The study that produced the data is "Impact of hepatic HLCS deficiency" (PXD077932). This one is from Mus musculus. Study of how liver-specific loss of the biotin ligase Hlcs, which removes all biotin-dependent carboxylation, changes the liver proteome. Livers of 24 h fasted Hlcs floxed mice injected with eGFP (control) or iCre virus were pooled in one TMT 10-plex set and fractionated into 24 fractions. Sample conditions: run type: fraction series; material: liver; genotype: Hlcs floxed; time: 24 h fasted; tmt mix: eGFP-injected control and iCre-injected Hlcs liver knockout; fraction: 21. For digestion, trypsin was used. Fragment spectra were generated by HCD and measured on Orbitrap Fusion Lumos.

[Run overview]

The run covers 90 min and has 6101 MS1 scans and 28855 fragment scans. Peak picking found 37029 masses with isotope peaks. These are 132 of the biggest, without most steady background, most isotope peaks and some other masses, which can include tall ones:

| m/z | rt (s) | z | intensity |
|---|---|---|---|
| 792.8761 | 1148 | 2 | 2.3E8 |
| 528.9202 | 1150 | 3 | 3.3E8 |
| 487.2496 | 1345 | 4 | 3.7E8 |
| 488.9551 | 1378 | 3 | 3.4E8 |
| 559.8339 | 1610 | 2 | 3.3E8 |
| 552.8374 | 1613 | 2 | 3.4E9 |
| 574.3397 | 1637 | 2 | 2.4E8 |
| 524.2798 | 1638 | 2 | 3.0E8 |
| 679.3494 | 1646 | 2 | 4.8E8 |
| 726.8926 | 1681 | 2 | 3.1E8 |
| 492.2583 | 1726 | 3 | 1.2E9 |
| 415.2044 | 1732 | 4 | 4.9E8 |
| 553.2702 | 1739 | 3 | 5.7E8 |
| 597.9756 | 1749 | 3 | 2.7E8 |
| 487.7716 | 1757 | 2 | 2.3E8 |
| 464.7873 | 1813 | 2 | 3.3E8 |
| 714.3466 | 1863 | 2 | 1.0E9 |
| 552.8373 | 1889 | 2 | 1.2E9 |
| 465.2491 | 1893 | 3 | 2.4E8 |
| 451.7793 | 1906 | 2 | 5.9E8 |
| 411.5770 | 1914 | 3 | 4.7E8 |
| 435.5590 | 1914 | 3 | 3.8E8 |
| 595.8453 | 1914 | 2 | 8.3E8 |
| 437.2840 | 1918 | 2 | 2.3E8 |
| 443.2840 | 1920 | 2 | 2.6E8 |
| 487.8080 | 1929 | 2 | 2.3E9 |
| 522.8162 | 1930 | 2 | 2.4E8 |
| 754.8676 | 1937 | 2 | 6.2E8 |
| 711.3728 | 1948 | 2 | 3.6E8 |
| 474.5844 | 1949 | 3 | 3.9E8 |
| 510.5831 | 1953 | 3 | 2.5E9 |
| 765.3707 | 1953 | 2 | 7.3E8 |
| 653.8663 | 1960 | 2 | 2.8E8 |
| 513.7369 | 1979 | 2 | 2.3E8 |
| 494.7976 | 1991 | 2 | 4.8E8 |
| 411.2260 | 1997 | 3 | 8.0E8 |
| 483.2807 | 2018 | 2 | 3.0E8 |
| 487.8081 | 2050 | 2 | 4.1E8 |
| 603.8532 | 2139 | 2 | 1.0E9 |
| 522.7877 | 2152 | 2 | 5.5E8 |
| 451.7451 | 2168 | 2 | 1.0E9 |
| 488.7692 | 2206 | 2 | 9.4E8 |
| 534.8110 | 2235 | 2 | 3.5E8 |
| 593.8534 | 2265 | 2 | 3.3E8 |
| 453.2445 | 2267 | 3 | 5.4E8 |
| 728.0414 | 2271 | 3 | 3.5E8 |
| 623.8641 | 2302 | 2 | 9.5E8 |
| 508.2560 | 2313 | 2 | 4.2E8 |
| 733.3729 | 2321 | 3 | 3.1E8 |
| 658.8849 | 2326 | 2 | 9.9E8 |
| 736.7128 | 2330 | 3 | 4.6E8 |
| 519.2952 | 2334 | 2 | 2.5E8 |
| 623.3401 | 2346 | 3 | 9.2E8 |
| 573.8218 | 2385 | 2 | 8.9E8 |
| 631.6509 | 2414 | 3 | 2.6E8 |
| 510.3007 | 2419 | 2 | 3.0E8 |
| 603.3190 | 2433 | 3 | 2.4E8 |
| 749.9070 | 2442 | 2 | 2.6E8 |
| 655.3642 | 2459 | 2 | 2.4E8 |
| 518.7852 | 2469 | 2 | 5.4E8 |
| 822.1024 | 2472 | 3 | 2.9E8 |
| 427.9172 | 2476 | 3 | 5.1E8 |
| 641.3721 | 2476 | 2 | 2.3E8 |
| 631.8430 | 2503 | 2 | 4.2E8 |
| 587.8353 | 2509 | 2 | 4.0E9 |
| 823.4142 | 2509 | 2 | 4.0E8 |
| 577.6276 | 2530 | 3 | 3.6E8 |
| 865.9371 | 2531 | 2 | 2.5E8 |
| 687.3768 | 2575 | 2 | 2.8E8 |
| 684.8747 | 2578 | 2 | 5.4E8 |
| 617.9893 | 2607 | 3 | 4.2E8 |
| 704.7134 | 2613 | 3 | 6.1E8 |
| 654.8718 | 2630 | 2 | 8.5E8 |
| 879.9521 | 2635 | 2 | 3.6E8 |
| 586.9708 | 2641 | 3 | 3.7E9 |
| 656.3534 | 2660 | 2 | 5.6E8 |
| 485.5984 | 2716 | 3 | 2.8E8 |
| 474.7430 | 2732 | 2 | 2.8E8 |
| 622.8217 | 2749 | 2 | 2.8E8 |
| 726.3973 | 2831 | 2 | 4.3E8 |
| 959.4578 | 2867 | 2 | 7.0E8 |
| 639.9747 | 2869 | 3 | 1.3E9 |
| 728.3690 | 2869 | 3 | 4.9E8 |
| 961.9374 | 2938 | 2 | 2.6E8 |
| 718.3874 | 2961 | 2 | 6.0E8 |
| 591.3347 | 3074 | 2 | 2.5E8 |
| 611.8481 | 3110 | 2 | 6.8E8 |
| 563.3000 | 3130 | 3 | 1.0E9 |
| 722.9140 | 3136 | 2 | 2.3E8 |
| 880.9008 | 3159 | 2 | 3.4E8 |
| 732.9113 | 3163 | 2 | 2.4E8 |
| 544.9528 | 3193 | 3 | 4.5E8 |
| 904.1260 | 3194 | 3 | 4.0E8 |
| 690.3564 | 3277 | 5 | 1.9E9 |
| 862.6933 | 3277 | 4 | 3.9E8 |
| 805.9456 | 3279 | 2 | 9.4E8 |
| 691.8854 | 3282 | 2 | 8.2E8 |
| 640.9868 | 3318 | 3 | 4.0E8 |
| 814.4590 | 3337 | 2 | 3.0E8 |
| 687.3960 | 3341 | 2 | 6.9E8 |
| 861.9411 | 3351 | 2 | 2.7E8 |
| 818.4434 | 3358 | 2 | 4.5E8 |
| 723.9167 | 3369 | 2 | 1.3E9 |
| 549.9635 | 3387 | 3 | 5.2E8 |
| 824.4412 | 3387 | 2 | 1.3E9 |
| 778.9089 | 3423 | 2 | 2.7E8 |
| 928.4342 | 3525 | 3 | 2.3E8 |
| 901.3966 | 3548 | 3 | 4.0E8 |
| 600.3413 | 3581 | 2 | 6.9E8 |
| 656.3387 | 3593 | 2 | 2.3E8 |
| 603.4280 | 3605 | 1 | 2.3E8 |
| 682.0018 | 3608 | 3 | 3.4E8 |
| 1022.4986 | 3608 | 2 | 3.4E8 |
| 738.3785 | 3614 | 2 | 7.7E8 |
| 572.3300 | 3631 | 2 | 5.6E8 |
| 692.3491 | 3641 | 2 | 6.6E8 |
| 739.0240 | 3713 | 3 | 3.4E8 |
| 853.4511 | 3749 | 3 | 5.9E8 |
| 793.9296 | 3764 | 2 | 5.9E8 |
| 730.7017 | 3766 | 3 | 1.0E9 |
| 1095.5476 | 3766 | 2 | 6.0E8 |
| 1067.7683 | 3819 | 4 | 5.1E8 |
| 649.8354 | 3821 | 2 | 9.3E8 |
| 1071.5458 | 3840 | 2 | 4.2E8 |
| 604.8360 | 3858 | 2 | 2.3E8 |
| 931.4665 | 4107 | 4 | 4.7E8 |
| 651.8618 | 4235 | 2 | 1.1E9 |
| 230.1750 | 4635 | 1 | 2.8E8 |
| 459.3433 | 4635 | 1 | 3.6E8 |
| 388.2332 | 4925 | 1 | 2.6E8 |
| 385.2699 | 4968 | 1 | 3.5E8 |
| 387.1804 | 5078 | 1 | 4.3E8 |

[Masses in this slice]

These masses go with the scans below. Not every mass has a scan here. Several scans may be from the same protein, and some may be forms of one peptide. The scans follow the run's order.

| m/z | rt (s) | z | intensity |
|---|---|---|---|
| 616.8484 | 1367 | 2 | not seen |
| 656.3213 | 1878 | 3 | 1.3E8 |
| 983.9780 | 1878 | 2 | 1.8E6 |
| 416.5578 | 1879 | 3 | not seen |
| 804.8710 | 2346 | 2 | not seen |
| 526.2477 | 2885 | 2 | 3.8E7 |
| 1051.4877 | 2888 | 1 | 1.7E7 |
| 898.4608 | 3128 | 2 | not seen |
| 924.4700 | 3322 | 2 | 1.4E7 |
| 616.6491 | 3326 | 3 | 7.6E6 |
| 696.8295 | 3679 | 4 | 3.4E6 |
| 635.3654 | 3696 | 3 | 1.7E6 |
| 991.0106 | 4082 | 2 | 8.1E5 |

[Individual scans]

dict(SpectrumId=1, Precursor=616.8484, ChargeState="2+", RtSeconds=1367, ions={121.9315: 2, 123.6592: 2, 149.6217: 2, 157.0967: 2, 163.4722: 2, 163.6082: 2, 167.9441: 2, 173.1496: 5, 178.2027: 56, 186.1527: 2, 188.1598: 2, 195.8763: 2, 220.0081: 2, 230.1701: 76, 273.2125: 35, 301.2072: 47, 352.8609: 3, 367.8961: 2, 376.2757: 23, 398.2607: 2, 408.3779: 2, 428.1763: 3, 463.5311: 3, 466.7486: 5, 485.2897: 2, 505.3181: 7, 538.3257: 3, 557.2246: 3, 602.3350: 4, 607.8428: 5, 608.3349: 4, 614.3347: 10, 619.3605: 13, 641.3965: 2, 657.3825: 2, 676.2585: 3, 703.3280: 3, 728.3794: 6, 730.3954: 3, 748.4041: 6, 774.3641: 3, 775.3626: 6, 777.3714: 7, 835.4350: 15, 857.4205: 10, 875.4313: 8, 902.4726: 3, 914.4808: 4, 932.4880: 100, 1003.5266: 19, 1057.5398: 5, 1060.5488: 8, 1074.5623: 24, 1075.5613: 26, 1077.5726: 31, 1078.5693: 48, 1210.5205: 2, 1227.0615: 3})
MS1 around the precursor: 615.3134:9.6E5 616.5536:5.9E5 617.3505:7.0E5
Annotation:
932.49	y6
230.17	intact tag
301.21	b1
273.21	a1
376.28	y1
835.44	y5
619.36	y3
614.33	b4
857.42	b6
505.32	y2
748.40	y4
728.38	b5
466.75	y6++
607.84	prec-H2O++
914.48	y6-H2O
608.33	prec-NH3++
602.34	y3-NH3
730.40	y4-H2O
428.18	PSEN internal
485.29	b3
398.26	b2
Suggested sequence: [+229.1629]-APSENEK[+229.1629] (0.99)
Protein: Biorientation of chromosomes in cell division protein 1-like 1 (Bod1l, E9Q6J5)

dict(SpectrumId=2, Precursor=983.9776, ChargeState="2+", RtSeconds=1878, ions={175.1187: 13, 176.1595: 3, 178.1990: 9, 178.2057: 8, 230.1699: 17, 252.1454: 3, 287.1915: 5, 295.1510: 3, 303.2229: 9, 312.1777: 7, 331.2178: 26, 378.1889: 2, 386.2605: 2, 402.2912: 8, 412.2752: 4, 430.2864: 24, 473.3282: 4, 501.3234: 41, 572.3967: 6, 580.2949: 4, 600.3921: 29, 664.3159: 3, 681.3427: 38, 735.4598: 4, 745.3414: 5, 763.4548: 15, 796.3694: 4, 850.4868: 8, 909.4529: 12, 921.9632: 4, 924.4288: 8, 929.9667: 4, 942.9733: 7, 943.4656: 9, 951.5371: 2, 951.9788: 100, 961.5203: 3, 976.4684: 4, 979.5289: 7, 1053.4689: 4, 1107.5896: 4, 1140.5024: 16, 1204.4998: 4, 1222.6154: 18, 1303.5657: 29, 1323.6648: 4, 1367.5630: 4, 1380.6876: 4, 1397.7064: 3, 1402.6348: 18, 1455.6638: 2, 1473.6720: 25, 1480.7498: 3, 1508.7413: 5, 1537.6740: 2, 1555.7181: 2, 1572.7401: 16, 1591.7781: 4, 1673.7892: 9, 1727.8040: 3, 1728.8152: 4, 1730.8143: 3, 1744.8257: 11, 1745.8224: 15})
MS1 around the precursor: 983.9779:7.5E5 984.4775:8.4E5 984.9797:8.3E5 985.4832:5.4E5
Annotation:
951.98	prec-CH4SO++
501.32	b3
681.34	y6-CH4SO
1303.57	y11-CH4SO
600.39	b4
331.22	b1
1473.67	y13-CH4SO
430.29	b2
1222.62	b9
1402.63	y12-CH4SO
230.17	intact tag
1140.50	y10-CH4SO
1572.74	y14-CH4SO
763.45	b5
175.12	y1
303.22	a1
402.29	a2
850.49	b6
924.43	y8-CH4SO
979.53	b7
312.18	y2
572.40	a4
1508.74	b12
745.34	y6
1107.59	b8
473.33	a3
796.37	y7-CH4SO
1053.47	y9-CH4SO
1591.78	b13-CH4SO
1367.56	y11
735.46	a5
412.28	b2-H2O
1323.66	b10
580.29	y5-CH4SO
1380.69	b11
1204.50	y10
1480.75	a12
295.15	y2-NH3
961.52	b7-H2O
1537.67	y13
951.54	a7
Suggested sequence: [+229.1629]-TVAVYSEQDTGQM[+15.9949]HR (0.99)
Protein: Pyruvate carboxylase, mitochondrial (Pc, Q05920)

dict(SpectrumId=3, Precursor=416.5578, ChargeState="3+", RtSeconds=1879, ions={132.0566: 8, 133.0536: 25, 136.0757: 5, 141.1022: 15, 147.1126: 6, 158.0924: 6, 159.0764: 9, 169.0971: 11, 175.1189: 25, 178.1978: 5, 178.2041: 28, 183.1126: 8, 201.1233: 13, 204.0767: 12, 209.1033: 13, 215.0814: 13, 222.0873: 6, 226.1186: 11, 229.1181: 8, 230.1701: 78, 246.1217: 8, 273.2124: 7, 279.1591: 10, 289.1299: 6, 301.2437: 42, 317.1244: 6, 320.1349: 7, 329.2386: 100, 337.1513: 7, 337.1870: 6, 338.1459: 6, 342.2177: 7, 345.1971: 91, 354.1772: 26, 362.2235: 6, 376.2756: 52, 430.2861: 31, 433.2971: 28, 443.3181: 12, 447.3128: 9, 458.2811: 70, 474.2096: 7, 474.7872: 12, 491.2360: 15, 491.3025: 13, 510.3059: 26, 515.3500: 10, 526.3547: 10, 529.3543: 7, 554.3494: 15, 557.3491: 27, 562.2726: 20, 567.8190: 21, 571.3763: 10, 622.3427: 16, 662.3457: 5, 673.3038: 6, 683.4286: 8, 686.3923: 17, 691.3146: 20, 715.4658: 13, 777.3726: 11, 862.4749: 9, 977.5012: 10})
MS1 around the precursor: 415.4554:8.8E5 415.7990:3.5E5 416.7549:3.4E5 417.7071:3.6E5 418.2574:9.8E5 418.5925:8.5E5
Annotation: -
Suggested sequence: unknown

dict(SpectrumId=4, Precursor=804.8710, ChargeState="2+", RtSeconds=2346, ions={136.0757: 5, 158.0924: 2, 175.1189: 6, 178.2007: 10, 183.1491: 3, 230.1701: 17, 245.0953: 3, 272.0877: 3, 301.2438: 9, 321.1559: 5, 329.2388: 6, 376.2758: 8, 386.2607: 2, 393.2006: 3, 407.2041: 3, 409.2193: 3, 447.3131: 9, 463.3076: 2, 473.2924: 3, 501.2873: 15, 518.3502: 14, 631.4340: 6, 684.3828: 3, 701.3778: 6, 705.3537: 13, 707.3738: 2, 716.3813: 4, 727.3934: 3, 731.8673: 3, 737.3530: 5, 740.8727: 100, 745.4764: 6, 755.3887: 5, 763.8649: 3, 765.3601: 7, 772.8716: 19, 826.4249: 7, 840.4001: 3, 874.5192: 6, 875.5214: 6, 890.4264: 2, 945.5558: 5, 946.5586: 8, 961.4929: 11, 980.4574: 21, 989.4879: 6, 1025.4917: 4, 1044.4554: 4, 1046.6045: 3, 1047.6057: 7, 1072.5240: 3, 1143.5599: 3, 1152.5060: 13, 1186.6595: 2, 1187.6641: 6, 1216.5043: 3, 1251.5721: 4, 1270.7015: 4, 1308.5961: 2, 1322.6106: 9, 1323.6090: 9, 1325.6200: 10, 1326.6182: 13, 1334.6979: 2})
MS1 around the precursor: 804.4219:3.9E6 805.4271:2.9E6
Annotation:
772.87	prec-CH4SO++
230.17	intact tag
501.29	b3
301.24	a1
826.42	b7-CH4SO
175.12	y1
329.24	b1
989.49	b8-CH4SO
755.39	b6-CH4SO
136.08	immonium Y
321.16	y2-NH3
1044.46	y9-CH4SO
840.40	y7-CH4SO
473.29	a3
1216.50	y11-CH4SO
409.22	y3
890.43	b7
158.09	y1-NH3
386.26	b2
Suggested sequence: [+229.1629]-VGDGM[+15.9949]NAYM[+15.9949]AYR (0.90)
Protein: Sorting nexin-2 (Snx2, Q9CWK8)

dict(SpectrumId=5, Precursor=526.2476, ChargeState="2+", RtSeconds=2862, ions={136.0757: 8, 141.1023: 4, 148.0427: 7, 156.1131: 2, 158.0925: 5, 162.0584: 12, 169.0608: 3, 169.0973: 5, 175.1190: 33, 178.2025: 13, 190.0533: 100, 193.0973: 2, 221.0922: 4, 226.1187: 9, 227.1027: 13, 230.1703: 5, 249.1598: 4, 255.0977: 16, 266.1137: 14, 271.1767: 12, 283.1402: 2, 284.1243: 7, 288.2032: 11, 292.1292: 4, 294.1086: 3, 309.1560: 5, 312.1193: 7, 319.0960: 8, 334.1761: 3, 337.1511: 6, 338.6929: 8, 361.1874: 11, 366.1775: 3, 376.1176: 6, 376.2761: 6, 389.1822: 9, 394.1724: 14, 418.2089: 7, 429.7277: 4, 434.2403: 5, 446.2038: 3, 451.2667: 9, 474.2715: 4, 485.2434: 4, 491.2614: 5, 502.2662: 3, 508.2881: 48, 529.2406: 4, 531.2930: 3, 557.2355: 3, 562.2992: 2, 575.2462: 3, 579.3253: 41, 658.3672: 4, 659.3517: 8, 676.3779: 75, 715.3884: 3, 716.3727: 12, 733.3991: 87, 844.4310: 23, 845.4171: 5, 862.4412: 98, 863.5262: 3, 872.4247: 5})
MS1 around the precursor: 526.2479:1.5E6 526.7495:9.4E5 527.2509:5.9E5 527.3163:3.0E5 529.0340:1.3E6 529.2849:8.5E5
Annotation:
190.05	b1
862.44	y8
733.40	y7
676.38	y6
508.29	y4
579.33	y5
175.12	y1
844.43	y8-H2O
255.10	b2-CH4SO
266.11	EGP-H2O internal
271.18	y2-NH3
716.37	y7-NH3
162.06	a1
288.20	y2
451.27	y3
389.18	PAGY internal
226.12	GPA internal
659.35	y6-NH3
338.69	y6++
136.08	immonium Y
319.10	b2
312.12	b3-CH4SO
284.12	EGP internal
376.12	b3
845.42	y8-NH3
491.26	y4-NH3
169.10	PA internal
434.24	y3-NH3
158.09	y1-NH3
141.10	PA-CO internal
292.13	AGY internal
221.09	GY internal
502.27	PAGYL internal
334.18	GYL internal
283.14	GPAG internal
562.30	y5-NH3
193.10	GY-CO internal
Suggested sequence: [+42.0106]-M[+15.9949]EGPAGYLR (0.99)
Protein: a variant or close relative of Pyruvate kinase PKLR (Pklr, P53657)

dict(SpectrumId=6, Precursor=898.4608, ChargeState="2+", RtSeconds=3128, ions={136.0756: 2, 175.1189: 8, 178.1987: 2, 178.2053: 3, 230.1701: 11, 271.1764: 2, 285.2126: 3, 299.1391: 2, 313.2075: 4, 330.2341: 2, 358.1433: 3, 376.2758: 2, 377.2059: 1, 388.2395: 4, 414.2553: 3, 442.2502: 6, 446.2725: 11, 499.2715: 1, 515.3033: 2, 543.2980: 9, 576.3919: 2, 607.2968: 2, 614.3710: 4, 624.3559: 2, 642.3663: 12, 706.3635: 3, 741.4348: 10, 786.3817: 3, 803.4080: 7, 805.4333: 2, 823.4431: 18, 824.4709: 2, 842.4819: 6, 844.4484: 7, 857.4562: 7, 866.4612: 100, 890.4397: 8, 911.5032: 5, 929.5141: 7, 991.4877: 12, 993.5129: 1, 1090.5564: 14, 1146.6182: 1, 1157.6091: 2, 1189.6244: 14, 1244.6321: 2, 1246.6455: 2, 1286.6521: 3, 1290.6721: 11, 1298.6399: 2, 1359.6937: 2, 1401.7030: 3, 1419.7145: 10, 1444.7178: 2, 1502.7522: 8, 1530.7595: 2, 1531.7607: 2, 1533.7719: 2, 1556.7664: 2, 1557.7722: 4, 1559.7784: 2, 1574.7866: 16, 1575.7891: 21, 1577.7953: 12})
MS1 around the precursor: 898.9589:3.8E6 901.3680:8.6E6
Annotation:
866.46	prec-CH4SO++
1090.56	b8
1189.62	y11
642.37	b4-CH4SO
991.49	y9
1290.67	y12
446.27	y4
230.17	intact tag
741.43	b5-CH4SO
1419.71	y13
543.30	b3-CH4SO
890.44	y8
175.12	y1
803.41	y7
929.51	b7-CH4SO
442.25	b2-CH4SO
842.48	b6-CH4SO
706.36	b4
786.38	y7-NH3
1286.65	b10-CH4SO
1401.70	y13-H2O
358.14	PME internal
805.43	b5
1157.61	b9-CH4SO
607.30	b3
1444.72	b12-CH4SO
271.18	y2-NH3
377.21	b1
993.51	b7
Suggested sequence: [+229.1629]-M[+15.9949]ETVVTSPMEGTIR (0.99)
Protein: Pyruvate carboxylase, mitochondrial (Pc, Q05920)

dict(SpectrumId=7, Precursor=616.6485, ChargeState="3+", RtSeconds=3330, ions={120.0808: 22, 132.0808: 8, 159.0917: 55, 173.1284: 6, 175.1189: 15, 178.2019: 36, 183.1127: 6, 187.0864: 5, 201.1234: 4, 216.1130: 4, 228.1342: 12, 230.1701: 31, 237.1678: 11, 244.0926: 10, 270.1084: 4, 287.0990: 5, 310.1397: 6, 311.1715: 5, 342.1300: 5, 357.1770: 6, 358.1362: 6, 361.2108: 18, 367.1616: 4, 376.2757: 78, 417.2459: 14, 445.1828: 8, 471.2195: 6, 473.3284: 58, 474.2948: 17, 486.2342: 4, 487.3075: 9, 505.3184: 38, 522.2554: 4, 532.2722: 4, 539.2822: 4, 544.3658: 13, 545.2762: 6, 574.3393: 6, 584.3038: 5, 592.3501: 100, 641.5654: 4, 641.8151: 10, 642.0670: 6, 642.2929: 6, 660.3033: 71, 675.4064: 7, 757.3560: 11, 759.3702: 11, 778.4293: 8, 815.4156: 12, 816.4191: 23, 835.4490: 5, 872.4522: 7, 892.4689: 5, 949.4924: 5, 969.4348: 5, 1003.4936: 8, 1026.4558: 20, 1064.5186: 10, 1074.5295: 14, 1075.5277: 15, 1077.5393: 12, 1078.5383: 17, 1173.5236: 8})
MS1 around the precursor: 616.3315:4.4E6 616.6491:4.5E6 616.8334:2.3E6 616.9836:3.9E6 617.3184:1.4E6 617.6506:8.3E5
Annotation:
376.28	y1
660.30	b4
473.33	y2
230.17	intact tag
120.08	immonium F
1026.46	b8
544.37	y3
237.17	y2++
757.36	b5
1173.52	b9
675.41	y4
545.28	b3
310.14	DPP internal
642.29	b4-H2O
969.43	b7
342.13	EDP internal
270.11	PDG internal
367.16	PPDG internal
Suggested sequence: [+229.1629]-EGEDPPDGFMAPK[+229.1629] (0.99)
Protein: Bifunctional 3'-phosphoadenosine 5'-phosphosulfate synthase 2 (Papss2, O88428)

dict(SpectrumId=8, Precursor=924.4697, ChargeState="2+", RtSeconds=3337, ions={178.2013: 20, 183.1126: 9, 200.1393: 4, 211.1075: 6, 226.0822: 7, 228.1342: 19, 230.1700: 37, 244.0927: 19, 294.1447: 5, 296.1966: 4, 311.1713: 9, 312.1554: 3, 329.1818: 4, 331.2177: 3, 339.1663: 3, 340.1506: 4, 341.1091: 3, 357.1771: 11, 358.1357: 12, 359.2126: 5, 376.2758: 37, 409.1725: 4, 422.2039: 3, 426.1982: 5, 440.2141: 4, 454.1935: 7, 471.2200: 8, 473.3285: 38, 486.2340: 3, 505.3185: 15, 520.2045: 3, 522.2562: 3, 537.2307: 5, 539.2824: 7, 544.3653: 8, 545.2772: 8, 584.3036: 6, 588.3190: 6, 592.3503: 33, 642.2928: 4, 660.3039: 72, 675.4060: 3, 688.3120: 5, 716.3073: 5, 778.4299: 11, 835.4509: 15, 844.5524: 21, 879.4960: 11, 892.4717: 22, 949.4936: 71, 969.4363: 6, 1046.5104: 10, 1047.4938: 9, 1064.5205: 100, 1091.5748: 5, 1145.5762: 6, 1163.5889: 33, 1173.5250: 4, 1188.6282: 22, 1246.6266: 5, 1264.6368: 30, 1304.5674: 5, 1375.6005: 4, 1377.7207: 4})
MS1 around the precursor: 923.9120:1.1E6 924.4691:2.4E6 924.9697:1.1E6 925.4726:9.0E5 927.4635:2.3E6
Same neutral mass as scan 7, in a different charge state and at about the same time. Recurring here: that scan's b3, b4, b7, b9, y1, y2, y3 and y4.
Annotation:
660.30	b4
473.33	y2
376.28	y1
230.17	intact tag
1188.63	y9
879.50	y6
545.28	b3
544.37	y3
969.44	b7
1091.57	y8
359.21	b1
1304.57	b10
642.29	b4-H2O
1375.60	b11
1173.53	b9
331.22	a1
675.41	y4
Suggested sequence: [+229.1629]-EGEDPPDGFMAPK[+229.1629] (0.99)
Protein: Bifunctional 3'-phosphoadenosine 5'-phosphosulfate synthase 2 (Papss2, O88428)

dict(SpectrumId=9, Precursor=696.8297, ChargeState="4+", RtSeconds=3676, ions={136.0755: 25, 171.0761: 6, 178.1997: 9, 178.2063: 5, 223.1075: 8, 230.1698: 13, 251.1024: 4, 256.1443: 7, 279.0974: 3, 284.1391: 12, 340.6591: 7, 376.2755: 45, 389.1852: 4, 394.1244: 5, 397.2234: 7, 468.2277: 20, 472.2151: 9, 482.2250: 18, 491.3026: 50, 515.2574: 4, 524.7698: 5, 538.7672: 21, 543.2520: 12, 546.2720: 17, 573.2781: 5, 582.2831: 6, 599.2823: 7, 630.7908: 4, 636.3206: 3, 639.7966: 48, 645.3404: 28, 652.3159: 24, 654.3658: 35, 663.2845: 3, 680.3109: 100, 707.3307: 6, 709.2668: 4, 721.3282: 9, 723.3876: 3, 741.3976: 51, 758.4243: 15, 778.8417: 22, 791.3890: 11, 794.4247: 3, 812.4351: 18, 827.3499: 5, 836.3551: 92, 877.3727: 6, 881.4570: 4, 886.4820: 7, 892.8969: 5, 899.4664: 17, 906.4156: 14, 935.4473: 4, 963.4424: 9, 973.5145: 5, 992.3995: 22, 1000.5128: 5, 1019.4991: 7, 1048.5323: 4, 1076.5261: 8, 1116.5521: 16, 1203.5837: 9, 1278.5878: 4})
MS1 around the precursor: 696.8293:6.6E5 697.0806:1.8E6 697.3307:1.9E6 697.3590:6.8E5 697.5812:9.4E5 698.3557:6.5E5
Annotation:
680.31	b6
836.36	b14++
741.40	y4
491.30	y2
639.80	b11++
376.28	y1
654.37	y3
136.08	immonium Y
652.32	a6
778.84	b13++
538.77	b9++
482.23	b8++
812.44	y5
899.47	y6
230.17	intact tag
284.14	PW internal
543.25	b5
721.33	b12++
963.44	b8
472.22	b4
223.11	SY-CO internal
1076.53	b9
599.28	PWLSD internal
397.22	PWL internal
340.66	b6++
256.14	PW-CO internal
582.28	b10++
892.90	b15++
573.28	b10-H2O++
394.12	DYD internal
827.35	b14-H2O++
1000.51	y7
935.45	a8
630.79	b11-H2O++
881.46	y6-H2O
515.26	a5
389.19	b7++
1278.59	b11
1048.53	a9
251.10	SY internal
279.10	DY internal
723.39	y4-H2O
663.28	b6-NH3
794.42	y5-H2O
Suggested sequence: RDAEAHPWLSDYDDLTSASYDK[+229.1629] (0.99)
Protein: Peroxisomal targeting signal 1 receptor (Pex5, O09012)

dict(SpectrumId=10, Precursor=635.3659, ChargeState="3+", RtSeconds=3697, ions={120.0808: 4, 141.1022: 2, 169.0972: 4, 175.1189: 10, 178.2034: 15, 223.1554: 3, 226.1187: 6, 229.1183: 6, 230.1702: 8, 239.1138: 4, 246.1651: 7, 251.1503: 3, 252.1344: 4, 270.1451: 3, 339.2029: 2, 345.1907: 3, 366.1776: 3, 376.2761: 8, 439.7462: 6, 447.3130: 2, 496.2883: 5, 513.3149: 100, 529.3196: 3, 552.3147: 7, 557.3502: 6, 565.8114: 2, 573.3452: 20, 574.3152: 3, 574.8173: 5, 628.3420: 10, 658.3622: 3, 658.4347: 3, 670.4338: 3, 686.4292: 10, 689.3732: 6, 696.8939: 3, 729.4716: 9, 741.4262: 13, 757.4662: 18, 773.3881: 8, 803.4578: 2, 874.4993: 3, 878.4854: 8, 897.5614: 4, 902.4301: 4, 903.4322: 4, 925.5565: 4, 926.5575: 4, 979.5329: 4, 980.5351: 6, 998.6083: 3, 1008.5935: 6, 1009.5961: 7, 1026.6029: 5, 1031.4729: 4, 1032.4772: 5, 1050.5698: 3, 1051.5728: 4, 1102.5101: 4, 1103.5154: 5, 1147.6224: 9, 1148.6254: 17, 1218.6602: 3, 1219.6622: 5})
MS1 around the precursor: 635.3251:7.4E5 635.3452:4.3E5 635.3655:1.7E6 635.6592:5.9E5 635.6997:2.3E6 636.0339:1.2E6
Annotation: -
Suggested sequence: unknown

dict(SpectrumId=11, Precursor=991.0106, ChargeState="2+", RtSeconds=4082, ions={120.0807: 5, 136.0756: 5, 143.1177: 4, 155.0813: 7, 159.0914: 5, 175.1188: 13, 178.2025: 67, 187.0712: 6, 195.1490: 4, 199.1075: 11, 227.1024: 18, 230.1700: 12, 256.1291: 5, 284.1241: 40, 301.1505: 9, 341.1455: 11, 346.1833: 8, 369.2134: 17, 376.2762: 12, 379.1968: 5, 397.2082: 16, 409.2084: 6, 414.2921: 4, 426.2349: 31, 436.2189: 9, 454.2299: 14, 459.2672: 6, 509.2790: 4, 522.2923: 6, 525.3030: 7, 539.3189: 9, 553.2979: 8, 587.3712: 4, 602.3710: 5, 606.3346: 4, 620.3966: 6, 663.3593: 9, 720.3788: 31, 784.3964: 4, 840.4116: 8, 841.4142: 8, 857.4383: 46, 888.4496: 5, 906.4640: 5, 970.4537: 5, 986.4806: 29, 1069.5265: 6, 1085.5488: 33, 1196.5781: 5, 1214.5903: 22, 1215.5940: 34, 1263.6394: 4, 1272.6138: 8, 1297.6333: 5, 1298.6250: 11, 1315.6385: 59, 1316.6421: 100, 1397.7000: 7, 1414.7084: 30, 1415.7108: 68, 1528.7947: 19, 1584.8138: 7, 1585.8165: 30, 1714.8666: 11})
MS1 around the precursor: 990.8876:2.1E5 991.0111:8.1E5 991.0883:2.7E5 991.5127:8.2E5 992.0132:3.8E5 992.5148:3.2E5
Annotation:
1315.64	y12
857.44	y8
284.12	GPE internal
1085.55	y10
426.23	a5
720.38	y7
1414.71	y13
986.48	y9
1214.59	y11
369.21	a4
397.21	b4
454.23	b5
175.12	y1
341.15	GPEG internal
436.22	b5-H2O
663.36	y6
346.18	y3
841.41	y8-NH3 13C
840.41	y8-NH3
1584.81	y15
459.27	y4
379.20	b4-H2O
1196.58	y11-H2O
120.08	immonium F
1297.63	y12-H2O
606.33	y5
784.40	y15-NH3++
143.12	a2
Suggested sequence: IGPEGLVTEVEHGGFLGNR (0.99)
Protein: Pyruvate kinase PKLR (Pklr, P53657)

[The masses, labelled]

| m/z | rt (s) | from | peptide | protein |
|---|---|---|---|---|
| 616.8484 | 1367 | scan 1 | [+229.1629]-APSENEK[+229.1629] | Bod1l |
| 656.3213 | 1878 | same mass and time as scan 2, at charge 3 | [+229.1629]-TVAVYSEQDTGQM[+15.9949]HR | Pc |
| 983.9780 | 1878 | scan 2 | [+229.1629]-TVAVYSEQDTGQM[+15.9949]HR | Pc |
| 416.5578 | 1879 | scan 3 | not assigned | - |
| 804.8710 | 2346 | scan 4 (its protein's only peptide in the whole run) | [+229.1629]-VGDGM[+15.9949]NAYM[+15.9949]AYR | Snx2 (rests on one peptide) |
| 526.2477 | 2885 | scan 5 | [+42.0106]-M[+15.9949]EGPAGYLR | a variant or close relative of Pklr |
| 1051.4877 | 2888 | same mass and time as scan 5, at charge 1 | [+42.0106]-M[+15.9949]EGPAGYLR | a variant or close relative of Pklr |
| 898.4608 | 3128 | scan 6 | [+229.1629]-M[+15.9949]ETVVTSPMEGTIR | Pc |
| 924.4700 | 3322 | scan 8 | [+229.1629]-EGEDPPDGFMAPK[+229.1629] | Papss2 |
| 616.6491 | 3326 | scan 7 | [+229.1629]-EGEDPPDGFMAPK[+229.1629] | Papss2 |
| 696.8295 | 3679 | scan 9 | RDAEAHPWLSDYDDLTSASYDK[+229.1629] | Pex5 |
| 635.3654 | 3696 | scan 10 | not assigned | - |
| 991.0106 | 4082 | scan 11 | IGPEGLVTEVEHGGFLGNR | Pklr |

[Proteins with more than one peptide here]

- Scans 2 and 6: 2 peptides of Pyruvate carboxylase, mitochondrial (Pc, Q05920). These scans cover residues 63-77 and 1145-1158 of its 1178 residues.
- Scans 5 and 11: 2 peptides of Pyruvate kinase PKLR (Pklr, P53657) or of its close relatives.